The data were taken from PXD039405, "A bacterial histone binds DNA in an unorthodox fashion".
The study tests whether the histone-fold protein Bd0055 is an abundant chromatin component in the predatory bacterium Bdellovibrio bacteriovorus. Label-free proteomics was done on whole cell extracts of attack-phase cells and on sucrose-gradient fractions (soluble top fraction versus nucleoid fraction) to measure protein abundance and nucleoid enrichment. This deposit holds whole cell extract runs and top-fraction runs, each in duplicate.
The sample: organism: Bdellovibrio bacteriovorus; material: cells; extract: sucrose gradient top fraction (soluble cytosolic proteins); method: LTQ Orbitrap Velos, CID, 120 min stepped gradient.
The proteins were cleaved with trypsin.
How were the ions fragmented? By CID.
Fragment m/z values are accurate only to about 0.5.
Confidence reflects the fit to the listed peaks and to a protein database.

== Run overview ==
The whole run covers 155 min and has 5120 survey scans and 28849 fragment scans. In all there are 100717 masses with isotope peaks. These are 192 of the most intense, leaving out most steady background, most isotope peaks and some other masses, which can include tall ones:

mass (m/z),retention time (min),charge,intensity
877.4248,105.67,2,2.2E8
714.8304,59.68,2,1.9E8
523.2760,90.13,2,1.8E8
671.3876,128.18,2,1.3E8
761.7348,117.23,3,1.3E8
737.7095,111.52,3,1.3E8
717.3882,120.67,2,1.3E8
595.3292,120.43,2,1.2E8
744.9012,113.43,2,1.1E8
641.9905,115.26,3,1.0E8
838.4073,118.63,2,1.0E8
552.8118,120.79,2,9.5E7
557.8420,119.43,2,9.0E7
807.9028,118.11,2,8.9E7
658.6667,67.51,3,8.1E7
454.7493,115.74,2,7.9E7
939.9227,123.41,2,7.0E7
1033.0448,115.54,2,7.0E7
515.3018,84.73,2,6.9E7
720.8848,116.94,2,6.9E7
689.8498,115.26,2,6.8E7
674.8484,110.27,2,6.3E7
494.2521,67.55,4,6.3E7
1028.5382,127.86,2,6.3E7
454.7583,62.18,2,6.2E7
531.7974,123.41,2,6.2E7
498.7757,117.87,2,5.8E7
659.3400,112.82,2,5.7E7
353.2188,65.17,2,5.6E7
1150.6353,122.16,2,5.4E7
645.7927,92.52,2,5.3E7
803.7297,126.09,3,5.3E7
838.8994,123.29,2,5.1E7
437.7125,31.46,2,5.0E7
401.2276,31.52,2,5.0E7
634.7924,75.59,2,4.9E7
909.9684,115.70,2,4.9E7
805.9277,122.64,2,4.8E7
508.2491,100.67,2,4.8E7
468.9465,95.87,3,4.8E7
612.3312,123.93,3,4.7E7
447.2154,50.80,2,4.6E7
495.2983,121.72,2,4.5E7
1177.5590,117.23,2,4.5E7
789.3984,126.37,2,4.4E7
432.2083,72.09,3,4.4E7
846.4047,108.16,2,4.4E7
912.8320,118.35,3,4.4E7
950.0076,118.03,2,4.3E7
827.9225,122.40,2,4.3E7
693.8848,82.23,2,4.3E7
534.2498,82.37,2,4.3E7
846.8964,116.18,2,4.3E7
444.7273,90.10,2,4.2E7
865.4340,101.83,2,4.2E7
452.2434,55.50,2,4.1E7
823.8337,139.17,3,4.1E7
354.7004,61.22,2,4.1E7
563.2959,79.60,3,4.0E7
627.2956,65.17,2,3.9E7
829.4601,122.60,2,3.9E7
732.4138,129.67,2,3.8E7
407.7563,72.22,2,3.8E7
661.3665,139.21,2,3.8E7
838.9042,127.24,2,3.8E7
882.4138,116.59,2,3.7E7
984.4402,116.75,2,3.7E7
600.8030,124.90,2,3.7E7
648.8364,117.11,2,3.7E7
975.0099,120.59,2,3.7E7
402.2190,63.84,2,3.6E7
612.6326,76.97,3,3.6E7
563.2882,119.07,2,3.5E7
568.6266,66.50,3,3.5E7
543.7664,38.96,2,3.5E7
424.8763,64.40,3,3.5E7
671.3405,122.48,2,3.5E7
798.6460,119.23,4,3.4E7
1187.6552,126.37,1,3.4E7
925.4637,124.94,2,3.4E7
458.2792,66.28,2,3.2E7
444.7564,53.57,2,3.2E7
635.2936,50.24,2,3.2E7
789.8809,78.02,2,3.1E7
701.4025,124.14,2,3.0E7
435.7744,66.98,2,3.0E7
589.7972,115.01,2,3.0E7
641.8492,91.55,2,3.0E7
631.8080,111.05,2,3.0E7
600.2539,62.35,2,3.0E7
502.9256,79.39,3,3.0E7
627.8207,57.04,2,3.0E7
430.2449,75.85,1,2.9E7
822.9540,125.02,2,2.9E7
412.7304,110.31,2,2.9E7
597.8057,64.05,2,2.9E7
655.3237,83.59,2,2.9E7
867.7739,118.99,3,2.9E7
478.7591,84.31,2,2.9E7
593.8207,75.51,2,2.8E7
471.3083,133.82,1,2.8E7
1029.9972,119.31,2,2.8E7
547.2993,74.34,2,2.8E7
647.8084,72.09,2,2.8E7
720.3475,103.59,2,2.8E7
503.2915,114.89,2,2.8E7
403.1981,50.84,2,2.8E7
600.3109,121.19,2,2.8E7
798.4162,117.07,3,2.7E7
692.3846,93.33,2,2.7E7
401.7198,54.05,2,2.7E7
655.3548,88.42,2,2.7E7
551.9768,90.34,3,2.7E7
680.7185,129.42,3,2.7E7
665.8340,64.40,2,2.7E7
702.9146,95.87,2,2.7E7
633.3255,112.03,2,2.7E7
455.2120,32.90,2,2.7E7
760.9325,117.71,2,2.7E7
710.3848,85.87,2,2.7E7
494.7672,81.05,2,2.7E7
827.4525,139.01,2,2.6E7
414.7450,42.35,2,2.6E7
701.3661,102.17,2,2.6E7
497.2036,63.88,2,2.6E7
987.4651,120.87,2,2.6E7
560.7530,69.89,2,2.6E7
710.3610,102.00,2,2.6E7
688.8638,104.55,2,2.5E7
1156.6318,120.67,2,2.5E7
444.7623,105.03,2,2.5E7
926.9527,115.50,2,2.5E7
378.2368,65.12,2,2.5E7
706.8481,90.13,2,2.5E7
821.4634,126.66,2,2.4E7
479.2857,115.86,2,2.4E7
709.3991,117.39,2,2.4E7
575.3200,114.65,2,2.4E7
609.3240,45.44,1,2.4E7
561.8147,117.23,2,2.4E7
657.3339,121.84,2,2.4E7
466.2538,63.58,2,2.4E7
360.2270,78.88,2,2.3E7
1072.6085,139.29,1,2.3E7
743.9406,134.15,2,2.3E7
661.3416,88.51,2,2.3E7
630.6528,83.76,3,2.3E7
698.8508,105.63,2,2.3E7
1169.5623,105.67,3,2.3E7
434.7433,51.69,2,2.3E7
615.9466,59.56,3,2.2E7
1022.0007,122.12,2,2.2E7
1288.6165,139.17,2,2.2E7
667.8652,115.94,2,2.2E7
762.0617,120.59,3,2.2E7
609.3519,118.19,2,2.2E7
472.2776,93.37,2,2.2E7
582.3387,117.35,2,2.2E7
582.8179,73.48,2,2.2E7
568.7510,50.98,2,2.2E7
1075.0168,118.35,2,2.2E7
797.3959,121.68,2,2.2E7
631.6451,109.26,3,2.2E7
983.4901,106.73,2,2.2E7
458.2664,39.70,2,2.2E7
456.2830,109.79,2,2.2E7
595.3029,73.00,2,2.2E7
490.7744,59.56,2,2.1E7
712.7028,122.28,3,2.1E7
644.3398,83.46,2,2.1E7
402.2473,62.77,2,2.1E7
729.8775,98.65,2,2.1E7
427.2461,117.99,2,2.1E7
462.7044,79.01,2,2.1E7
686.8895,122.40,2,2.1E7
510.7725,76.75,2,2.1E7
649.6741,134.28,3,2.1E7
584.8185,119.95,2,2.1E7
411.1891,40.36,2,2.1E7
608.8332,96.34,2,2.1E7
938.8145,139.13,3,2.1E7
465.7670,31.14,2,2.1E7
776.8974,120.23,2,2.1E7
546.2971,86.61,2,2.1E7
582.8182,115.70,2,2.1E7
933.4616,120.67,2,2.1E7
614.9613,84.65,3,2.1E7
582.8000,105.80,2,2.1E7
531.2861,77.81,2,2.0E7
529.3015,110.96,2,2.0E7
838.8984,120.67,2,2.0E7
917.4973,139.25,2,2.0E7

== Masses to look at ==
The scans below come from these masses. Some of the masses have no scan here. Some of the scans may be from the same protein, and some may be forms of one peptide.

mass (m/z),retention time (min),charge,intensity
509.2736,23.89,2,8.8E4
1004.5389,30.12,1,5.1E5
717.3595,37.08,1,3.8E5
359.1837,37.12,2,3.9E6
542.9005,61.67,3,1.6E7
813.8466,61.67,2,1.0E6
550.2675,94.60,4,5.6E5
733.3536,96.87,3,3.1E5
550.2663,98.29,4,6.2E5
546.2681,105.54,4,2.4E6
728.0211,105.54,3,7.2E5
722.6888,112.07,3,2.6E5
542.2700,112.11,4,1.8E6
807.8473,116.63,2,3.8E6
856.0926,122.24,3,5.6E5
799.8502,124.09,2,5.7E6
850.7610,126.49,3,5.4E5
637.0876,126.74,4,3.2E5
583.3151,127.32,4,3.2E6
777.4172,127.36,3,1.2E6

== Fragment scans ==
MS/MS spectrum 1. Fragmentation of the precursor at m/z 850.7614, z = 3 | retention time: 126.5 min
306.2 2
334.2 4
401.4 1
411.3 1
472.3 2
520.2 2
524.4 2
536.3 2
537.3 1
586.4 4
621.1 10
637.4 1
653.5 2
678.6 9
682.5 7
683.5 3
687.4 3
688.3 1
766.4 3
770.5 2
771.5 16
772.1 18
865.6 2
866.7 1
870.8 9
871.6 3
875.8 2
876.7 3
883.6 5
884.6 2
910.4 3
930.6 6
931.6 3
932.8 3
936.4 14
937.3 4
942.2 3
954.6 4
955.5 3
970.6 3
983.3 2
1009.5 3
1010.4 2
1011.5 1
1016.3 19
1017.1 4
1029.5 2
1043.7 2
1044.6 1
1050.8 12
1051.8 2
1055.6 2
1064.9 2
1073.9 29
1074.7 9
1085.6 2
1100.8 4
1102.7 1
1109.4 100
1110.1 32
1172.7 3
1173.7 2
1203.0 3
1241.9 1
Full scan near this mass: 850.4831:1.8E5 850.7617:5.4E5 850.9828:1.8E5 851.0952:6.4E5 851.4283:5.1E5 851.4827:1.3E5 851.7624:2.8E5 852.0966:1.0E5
Leading candidate: FWADC(cam)MVVWDNRGLLTPAVATK (0.99)
Assignments: 306.2: a2, 334.2: b2, 472.3: y5-NH3, 586.4: y6, 621.1: y12(2+), 678.6: y13(2+), 687.4: y7, 688.3: y7 iso1, 771.5: y14(2+), 870.8: y16(2+), 910.4: b7, 936.4: y17(2+), 970.6: y10, 1009.5: b8, 1010.4: b8 iso1, 1016.3: y18(2+), 1073.9: y19(2+), 1109.4: y20(2+)

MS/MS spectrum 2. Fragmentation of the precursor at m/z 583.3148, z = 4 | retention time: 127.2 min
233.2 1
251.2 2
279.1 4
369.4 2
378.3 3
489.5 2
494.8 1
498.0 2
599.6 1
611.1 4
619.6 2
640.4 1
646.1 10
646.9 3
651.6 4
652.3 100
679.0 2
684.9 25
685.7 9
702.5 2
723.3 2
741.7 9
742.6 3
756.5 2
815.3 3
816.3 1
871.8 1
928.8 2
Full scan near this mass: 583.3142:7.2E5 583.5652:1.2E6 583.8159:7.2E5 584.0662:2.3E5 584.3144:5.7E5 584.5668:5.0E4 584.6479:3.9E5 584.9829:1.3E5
Leading candidate: YDVPNLFNFLLHTPEGGLRK (0.99)
Assignments: 279.1: b2, 378.3: b3, 498.0: y9(2+), 611.1: y11(2+), 646.1: y17-H2O(3+) or y17-NH3(3+), 702.5: b6, 741.7: y13(2+), 815.3: y14(2+)

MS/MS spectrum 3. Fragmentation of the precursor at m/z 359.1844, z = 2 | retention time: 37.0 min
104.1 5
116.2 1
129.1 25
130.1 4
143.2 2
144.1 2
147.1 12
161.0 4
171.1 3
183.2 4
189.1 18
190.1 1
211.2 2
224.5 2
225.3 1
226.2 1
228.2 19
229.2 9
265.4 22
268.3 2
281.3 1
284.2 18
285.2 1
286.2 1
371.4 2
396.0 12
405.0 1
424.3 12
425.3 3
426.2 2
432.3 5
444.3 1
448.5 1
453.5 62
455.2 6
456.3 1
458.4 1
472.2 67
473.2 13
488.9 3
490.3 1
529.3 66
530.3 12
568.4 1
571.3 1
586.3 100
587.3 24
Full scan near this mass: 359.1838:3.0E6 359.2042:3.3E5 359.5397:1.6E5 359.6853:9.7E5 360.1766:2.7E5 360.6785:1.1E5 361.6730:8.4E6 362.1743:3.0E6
Leading candidate: MGPADVK (0.99)
Assignments: 129.1: y1-H2O, 147.1: y1, 161.0: a2, 171.1: b2-H2O, 189.1: b2, 228.2: y2-H2O, 265.4: y5(2+), 432.3: y4, 455.2: b5-NH3, 456.3: b5-NH3 iso1, 472.2: b5, 473.2: b5 iso1, 529.3: y5, 530.3: y5 iso1, 586.3: y6, 587.3: y6 iso1

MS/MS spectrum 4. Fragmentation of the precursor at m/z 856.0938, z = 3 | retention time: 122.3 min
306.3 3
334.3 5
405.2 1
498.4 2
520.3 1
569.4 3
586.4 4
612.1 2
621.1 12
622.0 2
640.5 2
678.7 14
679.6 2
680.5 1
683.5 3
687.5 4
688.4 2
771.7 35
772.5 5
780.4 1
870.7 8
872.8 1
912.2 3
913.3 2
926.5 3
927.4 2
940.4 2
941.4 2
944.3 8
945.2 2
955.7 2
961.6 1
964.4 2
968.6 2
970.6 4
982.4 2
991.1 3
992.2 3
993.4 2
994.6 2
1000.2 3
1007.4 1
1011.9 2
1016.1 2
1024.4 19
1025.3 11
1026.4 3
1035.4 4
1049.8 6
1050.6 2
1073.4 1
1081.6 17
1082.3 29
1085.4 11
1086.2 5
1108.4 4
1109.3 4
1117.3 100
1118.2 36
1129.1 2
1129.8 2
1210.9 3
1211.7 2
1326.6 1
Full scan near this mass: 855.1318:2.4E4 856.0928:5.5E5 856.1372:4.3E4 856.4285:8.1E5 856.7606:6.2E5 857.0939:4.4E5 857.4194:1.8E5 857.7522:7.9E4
Compared with scan 1, this peptide measures about 16.00 Da heavier. Shared peaks include that scan's b2, y6, y7, y10, y12(2+), y13(2+), y14(2+) and y16(2+). Shifted by that mass, divided by the ion's charge: that scan's b7 to 926.5, y17(2+) to 944.3, y18(2+) to 1024.4, y19(2+) to 1081.6, y20(2+) to 1117.3.
Leading candidate: FWADC(cam)M(ox)VVWDNRGLLTPAVATK (0.99)
Assignments: 306.3: a2, 334.3: b2, 569.4: y6-NH3, 586.4: y6, 621.1: y12(2+), 678.7: y13(2+), 687.5: y7, 688.4: y7 iso1, 771.7: y14(2+), 870.7: y16(2+), 926.5: b7, 944.3: y17(2+), 970.6: y10, 991.1: b16(2+), 1024.4: y18(2+), 1081.6: y19(2+), 1117.3: y20(2+)

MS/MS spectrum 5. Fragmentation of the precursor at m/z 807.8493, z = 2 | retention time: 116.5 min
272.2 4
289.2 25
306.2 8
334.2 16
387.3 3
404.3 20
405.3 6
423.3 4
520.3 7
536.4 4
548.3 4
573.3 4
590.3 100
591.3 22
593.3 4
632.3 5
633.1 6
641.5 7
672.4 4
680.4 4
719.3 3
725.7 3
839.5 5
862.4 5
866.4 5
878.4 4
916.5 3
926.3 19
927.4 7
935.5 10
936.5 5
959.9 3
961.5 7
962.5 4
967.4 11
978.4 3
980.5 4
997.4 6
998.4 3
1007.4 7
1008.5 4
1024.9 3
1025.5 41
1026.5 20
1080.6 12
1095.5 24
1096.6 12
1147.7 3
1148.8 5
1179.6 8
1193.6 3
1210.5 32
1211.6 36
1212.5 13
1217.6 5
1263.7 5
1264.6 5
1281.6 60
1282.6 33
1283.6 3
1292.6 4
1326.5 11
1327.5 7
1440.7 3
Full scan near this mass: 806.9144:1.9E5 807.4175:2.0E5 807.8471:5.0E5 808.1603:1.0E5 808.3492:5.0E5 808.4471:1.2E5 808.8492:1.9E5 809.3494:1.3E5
Compared with scan 4, the neutral mass is about 951.58 Da lighter. Recurring here: that scan's b2 and b7. Shifted by that mass, divided by the ion's charge: that scan's y18(2+) to 548.3 (y8(2+) here), y20(2+) to 641.5 (y10(2+) here).
Leading candidate: FWADC(cam)M(ox)VVWDNR (0.99)
Assignments: 272.2: y2-NH3, 289.2: y2, 306.2: a2, 334.2: b2, 404.3: y3, 405.3: b3, 520.3: b4, 548.3: y8(2+), 573.3: y4-NH3, 590.3: y4, 591.3: y4 iso1, 641.5: y10(2+), 672.4: y5-NH3, 680.4: b5, 926.3: b7, 927.4: b7 iso1, 935.5: y7, 936.5: y7 iso1, 1007.4: b8-H2O, 1008.5: b8-H2O iso1, 1025.5: b8, 1026.5: b8 iso1, 1095.5: y8, 1096.6: y8 iso1, 1210.5: y9, 1211.6: b9, 1212.5: b9 iso1, 1263.7: y10-H2O, 1281.6: y10, 1282.6: y10 iso1, 1326.5: b10, 1327.5: b10 iso1, 1440.7: b11

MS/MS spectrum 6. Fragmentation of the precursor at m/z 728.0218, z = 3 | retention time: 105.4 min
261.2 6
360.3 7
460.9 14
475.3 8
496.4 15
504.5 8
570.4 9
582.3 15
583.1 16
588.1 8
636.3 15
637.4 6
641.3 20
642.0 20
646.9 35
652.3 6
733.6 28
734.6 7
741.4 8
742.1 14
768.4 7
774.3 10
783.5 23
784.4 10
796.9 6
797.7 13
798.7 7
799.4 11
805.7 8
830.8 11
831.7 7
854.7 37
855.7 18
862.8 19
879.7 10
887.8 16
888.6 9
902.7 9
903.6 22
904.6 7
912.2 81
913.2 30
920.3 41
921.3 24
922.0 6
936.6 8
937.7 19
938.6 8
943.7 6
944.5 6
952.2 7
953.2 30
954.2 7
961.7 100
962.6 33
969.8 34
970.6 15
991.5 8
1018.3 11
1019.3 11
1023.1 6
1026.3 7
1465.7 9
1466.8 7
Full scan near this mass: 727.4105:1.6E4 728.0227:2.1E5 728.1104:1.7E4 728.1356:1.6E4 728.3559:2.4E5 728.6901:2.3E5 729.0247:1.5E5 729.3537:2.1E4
Leading candidate: M(ox)LVDNKPFTEAHFNLMMK (0.99)
Assignments: 360.3: b3, 460.9: y7(2+), 475.3: b4, 496.4: y8(2+), 636.3: y5, 637.4: y5 iso1, 733.6: y12(2+), 774.3: b13(2+), 783.5: y6, 784.4: y6 iso1, 797.7: y13(2+), 830.8: b14(2+), 854.7: y14(2+), 887.8: b15(2+), 912.2: y15(2+), 920.3: y7, 921.3: y7 iso1, 953.2: b16(2+), 961.7: y16(2+), 991.5: y8, 1018.3: y17(2+) or b17(2+), 1465.7: y12, 1466.8: y12 iso1

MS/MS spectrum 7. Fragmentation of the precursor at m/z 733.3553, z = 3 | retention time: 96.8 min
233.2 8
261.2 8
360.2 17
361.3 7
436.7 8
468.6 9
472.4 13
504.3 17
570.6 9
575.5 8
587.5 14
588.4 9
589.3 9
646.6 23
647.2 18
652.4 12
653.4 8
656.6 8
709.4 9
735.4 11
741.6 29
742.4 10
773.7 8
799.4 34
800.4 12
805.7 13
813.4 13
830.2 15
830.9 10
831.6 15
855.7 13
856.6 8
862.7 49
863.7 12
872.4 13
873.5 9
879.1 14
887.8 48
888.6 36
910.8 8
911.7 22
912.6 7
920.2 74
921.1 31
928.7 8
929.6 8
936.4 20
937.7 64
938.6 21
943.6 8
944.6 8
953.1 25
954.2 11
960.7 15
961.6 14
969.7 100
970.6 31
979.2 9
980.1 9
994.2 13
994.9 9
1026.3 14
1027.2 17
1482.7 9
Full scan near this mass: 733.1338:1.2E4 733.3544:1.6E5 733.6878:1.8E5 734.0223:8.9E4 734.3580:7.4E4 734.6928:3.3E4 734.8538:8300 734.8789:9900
Against scan 6, the neutral mass is about 16.00 Da heavier. Shared peaks include scan 6's b3, b14(2+), b15(2+) and b16(2+). Shifted by that mass, divided by the ion's charge: that scan's y5 to 652.4, y6 to 799.4, y7 to 936.4, y8(2+) to 504.3, y12(2+) to 741.6.
Leading candidate: M(ox)LVDNKPFTEAHFNLMM(ox)K (0.55); alternatively M(ox)LVDNKPFTEAHFNLM(ox)MK (0.40)
Assignments (top candidate): 233.2: a2, 261.2: b2, 360.2: b3, 504.3: y8(2+), 575.5: y14(3+), 587.5: b10-H2O(2+), 589.3: b5, 652.4: y5, 741.6: y12(2+), 773.7: b13(2+), 799.4: y6, 800.4: y6 iso1, 805.7: y13(2+), 830.9: b14(2+), 862.7: y14(2+), 887.8: b15(2+), 910.8: y15-H2O(2+), 920.2: y15(2+), 936.4: y7, 943.6: b8-H2O, 953.1: b16(2+), 969.7: y16(2+), 1026.3: y17(2+) or b17(2+)

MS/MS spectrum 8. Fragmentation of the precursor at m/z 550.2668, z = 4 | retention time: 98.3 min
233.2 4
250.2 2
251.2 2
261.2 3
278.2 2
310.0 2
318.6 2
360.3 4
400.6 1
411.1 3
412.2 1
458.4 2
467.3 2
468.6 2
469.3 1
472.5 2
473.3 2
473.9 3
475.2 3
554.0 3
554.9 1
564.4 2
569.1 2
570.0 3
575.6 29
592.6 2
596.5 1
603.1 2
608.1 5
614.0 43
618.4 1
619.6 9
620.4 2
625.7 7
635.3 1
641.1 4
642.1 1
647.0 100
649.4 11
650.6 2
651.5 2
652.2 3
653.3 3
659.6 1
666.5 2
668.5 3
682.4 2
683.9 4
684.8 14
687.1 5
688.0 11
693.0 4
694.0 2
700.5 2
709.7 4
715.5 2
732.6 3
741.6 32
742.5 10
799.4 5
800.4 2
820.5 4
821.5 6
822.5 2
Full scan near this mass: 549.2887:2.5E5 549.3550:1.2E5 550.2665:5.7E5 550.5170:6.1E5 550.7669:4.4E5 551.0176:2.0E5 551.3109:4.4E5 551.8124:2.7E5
Compared with scan 6, this peptide measures about 15.99 Da heavier. The peaks in common include scan 6's b3 and b4. Moved by the same mass, divided by the ion's charge: that scan's y5 to 652.2, y6 to 799.4, y12(2+) to 741.6.
Leading candidate: M(ox)LVDNKPFTEAHFNLM(ox)MK (0.75); alternatively M(ox)LVDNKPFTEAHFNLMM(ox)K (0.20)
Assignments (top candidate): 233.2: a2, 360.3: b3, 475.2: b4, 575.6: y14(3+), 614.0: y15(3+), 619.6: y10(2+), 647.0: y16(3+), 652.2: y5, 684.8: b17(3+) or y17(3+), 693.0: y11(2+), 741.6: y12(2+), 799.4: y6, 800.4: y6 iso1

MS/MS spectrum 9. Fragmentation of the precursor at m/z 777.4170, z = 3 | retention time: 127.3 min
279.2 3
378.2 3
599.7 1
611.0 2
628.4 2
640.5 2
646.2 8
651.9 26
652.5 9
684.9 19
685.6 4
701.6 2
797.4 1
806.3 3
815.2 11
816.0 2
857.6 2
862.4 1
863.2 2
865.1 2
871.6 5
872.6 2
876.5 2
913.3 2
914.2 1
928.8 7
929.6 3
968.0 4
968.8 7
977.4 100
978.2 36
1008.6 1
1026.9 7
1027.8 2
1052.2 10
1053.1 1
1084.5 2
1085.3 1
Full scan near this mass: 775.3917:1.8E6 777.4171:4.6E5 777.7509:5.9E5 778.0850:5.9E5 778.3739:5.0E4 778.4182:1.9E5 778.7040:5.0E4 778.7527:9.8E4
Same neutral mass as scan 2, at another charge and at about the same time. Shared peaks include that scan's b2, b3 and y14(2+).
Leading candidate: YDVPNLFNFLLHTPEGGLRK (0.90)
Assignments: 279.2: b2, 378.2: b3, 646.2: y17-NH3(3+) or y17-H2O(3+), 651.9: y17(3+), 815.2: y14(2+), 871.6: y15(2+), 928.8: y16(2+), 977.4: y17(2+), 1026.9: y18(2+)

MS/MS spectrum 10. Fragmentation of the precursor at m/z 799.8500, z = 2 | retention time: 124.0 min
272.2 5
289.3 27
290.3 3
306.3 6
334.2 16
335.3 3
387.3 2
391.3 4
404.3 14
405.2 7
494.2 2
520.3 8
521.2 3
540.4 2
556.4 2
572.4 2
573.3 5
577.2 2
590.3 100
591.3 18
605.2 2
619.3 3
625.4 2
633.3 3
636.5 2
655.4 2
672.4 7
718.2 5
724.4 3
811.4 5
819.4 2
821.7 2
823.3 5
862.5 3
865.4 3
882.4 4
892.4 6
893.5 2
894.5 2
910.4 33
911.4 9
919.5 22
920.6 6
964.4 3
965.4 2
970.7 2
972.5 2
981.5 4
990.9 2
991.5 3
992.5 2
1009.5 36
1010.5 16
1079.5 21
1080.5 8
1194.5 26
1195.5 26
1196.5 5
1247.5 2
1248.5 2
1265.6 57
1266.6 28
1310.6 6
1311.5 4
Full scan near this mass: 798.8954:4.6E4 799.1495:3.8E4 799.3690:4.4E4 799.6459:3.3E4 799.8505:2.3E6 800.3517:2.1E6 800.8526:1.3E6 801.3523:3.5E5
Against scan 5, the neutral mass is about 16.00 Da lighter. Shared peaks include that scan's b2, b3, b4, y2, y3 and y4. Shifted by that mass: that scan's b7 to 910.4, b8 to 1009.5, b10 to 1310.6, y7 to 919.5, y8 to 1079.5.
Leading candidate: FWADC(cam)MVVWDNR (0.99)
Assignments: 272.2: y2-NH3, 289.3: y2, 306.3: a2, 334.2: b2, 404.3: y3, 405.2: b3, 520.3: b4, 521.2: b4 iso1, 573.3: y4-NH3, 590.3: y4, 591.3: y4 iso1, 633.3: y10(2+), 672.4: y5-NH3, 811.4: b6, 882.4: a7, 892.4: b7-H2O, 893.5: b7-H2O iso1, 910.4: b7, 911.4: b7 iso1, 919.5: y7, 920.6: y7 iso1, 981.5: a8, 991.5: b8-H2O, 1009.5: b8, 1010.5: b8 iso1, 1079.5: y8, 1080.5: y8 iso1, 1194.5: y9, 1265.6: y10, 1266.6: y10 iso1, 1310.6: b10, 1311.5: b10 iso1

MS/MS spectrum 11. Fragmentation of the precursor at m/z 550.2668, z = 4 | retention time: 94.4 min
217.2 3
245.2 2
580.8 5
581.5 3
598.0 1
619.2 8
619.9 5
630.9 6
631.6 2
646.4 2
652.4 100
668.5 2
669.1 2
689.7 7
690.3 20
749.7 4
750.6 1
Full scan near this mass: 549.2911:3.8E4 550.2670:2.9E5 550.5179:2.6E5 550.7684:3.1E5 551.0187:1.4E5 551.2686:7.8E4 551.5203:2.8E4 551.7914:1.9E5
Leading candidate: MLVDNKPFTEAHFNLM(ox)M(ox)K (0.60); alternatively M(ox)LVDNKPFTEAHFNLM(ox)MK (0.15); alternatively M(ox)LVDNKPFTEAHFNLMM(ox)K (0.15)
Assignments (top candidate): 217.2: a2, 245.2: b2, 619.2: y15(3+), 652.4: y16(3+), 689.7: y17(3+), 749.7: y12(2+)

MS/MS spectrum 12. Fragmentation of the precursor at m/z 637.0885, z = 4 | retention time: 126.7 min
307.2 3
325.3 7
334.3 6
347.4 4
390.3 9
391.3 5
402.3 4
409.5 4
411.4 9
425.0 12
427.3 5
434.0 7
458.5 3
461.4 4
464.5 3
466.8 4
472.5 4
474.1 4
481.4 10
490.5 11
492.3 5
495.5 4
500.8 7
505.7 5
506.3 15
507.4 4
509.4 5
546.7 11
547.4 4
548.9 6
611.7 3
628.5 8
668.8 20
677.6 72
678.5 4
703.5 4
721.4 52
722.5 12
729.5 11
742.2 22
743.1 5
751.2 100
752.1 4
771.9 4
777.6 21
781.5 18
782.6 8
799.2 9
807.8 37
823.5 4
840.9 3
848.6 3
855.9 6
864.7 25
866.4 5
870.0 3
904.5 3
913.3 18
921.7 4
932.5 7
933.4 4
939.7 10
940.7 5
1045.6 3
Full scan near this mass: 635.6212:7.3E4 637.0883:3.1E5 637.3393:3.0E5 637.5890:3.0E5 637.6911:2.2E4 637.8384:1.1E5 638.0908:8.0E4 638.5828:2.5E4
Leading candidate: SQKYDVPNLFNFLLHTPEGGLR (0.99)
Assignments: 402.3: y4, 490.5: y9(2+) or b4-NH3, 546.7: y10(2+), 628.5: y6, 677.6: y12(2+), 721.4: b6, 722.5: b6 iso1, 729.5: y7, 742.2: y13-H2O(2+), 751.2: y13(2+), 777.6: y20(3+), 807.8: y14(2+), 864.7: y15(2+), 866.4: y8, 913.3: y16(2+), 932.5: b8, 933.4: b8 iso1, 1045.6: b9

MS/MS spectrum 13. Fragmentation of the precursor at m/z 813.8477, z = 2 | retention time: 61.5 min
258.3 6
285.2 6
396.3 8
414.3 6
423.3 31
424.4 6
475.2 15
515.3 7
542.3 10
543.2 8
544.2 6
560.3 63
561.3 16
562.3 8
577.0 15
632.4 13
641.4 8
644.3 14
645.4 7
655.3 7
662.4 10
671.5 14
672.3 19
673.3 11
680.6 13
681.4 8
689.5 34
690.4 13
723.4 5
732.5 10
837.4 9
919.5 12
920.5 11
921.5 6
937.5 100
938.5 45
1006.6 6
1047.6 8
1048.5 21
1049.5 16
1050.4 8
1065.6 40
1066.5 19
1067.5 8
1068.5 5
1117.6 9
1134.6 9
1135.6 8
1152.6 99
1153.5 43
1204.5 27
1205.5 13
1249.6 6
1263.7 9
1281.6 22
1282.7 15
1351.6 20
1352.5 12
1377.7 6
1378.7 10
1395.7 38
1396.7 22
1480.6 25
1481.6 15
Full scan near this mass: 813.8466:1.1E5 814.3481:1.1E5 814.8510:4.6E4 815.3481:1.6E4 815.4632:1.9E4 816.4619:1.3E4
Leading candidate: AC(cam)NESQFTEHFEK (0.99)
Assignments: 258.3: y2-H2O, 423.3: y3, 424.4: y3 iso1, 475.2: b4, 542.3: y4-H2O, 560.3: y4, 561.3: y4 iso1, 562.3: b5, 577.0: y9(2+), 632.4: y10-H2O(2+), 641.4: y10(2+), 672.3: y5-NH3 or b6-H2O, 689.5: y5, 690.4: y5 iso1, 837.4: b7, 919.5: y7-H2O, 937.5: y7, 1047.6: y8-H2O, 1048.5: y8-NH3, 1065.6: y8, 1066.5: y8 iso1, 1067.5: b9, 1068.5: b9 iso1, 1134.6: y9-H2O, 1152.6: y9, 1153.5: y9 iso1, 1204.5: b10, 1205.5: b10 iso1, 1281.6: y10, 1282.7: y10 iso1, 1351.6: b11, 1352.5: b11 iso1, 1377.7: y11-H2O, 1378.7: y11-NH3, 1395.7: y11, 1396.7: y11 iso1, 1480.6: b12, 1481.6: b12 iso1

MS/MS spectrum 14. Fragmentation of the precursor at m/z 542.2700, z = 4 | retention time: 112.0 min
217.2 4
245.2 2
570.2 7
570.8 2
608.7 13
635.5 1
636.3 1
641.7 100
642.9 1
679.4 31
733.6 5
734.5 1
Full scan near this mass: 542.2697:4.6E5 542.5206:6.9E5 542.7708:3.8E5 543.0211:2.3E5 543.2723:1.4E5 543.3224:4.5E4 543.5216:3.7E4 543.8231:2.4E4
Leading candidate: MLVDNKPFTEAHFNLMMK (0.90)
Assignments: 217.2: a2, 245.2: b2, 570.2: y14(3+), 608.7: y15(3+), 641.7: y16(3+), 679.4: y17(3+), 733.6: y12(2+)

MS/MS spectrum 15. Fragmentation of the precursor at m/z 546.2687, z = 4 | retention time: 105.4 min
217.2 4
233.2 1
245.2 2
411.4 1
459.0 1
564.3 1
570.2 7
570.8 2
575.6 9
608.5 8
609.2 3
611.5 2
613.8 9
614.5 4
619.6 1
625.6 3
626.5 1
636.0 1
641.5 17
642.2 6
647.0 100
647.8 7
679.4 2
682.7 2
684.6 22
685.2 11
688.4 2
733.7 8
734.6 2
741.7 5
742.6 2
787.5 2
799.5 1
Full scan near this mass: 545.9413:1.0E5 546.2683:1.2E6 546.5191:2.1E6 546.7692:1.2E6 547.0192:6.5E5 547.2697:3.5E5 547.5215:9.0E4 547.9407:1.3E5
Leading candidate: MLVDNKPFTEAHFNLM(ox)MK (0.45); alternatively MLVDNKPFTEAHFNLMM(ox)K (0.45); alternatively M(ox)LVDNKPFTEAHFNLMMK (0.05)
Assignments (top candidate): 217.2: a2, 245.2: b2, 575.6: y14(3+), 613.8: y15(3+), 647.0: y16(3+), 684.6: y17(3+) or y11-NH3(2+), 741.7: y12(2+)

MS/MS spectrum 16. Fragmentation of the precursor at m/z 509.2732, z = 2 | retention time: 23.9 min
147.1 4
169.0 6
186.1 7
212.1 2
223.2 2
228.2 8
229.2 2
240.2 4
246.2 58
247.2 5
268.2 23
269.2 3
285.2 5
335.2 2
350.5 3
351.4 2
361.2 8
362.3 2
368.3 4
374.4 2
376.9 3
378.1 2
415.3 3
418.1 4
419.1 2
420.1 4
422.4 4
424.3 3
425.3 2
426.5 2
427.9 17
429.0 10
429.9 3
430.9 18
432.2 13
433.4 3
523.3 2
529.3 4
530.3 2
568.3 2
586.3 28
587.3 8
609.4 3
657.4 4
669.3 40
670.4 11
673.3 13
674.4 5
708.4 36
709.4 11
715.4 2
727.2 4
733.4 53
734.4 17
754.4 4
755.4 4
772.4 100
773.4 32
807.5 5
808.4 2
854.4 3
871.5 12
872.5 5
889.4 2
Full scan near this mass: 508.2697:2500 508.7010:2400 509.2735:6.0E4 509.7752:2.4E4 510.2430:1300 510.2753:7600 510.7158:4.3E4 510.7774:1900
Against scan 3, the neutral mass is about 300.18 Da heavier. Shared peaks include that scan's y1 and y5. Moved by the same mass: that scan's b5 to 772.4 (b7 here).
Leading candidate: VK(cam)M(ox)GPADVK (0.65)
Assignments: 147.1: y1, 228.2: y2-H2O, 246.2: y2, 268.2: b2-NH3, 285.2: b2, 361.2: y3, 362.3: y3 iso1, 432.2: b3 or y4, 529.3: y5, 530.3: y5 iso1, 586.3: y6 or b5, 657.4: b6, 715.4: y7-H2O, 733.4: y7, 734.4: y7 iso1, 754.4: b7-H2O, 772.4: b7, 773.4: b7 iso1, 854.4: b8-NH3, 871.5: b8, 872.5: b8 iso1

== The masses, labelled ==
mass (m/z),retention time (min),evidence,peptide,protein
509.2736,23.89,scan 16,VK(cam)M(ox)GPADVK (uncertain),"Uncharacterized protein (Q6MQ41), if the peptide is right"
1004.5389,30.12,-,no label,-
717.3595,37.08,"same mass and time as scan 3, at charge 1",MGPADVK,Uncharacterized protein (Q6MQ41)
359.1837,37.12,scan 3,MGPADVK,Uncharacterized protein (Q6MQ41)
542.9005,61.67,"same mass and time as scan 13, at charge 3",AC(cam)NESQFTEHFEK,Uncharacterized protein (Q6MQ41)
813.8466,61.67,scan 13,AC(cam)NESQFTEHFEK,Uncharacterized protein (Q6MQ41)
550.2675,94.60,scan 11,MLVDNKPFTEAHFNLM(ox)M(ox)K (site uncertain),Uncharacterized protein (Q6MQ41)
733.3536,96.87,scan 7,M(ox)LVDNKPFTEAHFNLMM(ox)K (site uncertain),Uncharacterized protein (Q6MQ41)
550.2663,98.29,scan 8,M(ox)LVDNKPFTEAHFNLM(ox)MK (site uncertain),Uncharacterized protein (Q6MQ41)
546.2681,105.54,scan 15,MLVDNKPFTEAHFNLM(ox)MK (site uncertain),Uncharacterized protein (Q6MQ41)
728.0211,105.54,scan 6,M(ox)LVDNKPFTEAHFNLMMK,Uncharacterized protein (Q6MQ41)
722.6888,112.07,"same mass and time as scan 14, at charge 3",MLVDNKPFTEAHFNLMMK,Uncharacterized protein (Q6MQ41)
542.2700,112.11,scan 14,MLVDNKPFTEAHFNLMMK,Uncharacterized protein (Q6MQ41)
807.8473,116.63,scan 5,FWADC(cam)M(ox)VVWDNR,Uncharacterized protein (Q6MQ41)
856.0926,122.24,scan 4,FWADC(cam)M(ox)VVWDNRGLLTPAVATK,Uncharacterized protein (Q6MQ41)
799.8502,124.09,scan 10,FWADC(cam)MVVWDNR,Uncharacterized protein (Q6MQ41)
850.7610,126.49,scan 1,FWADC(cam)MVVWDNRGLLTPAVATK,Uncharacterized protein (Q6MQ41)
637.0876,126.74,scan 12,SQKYDVPNLFNFLLHTPEGGLR,Uncharacterized protein (Q6MQ41)
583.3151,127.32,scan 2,YDVPNLFNFLLHTPEGGLRK,Uncharacterized protein (Q6MQ41)
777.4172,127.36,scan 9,YDVPNLFNFLLHTPEGGLRK,Uncharacterized protein (Q6MQ41)

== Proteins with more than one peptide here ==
- Scans 1, 2, 3, 4, 5, 6, 7, 8, 9, 10, 11, 12, 13, 14 and 15: 7 peptides of Uncharacterized protein (Bd0644, Q6MQ41). These scans cover residues 47-87, 91-103, 111-117 and 122-143 of its 145 residues. Scan 16 may belong here too.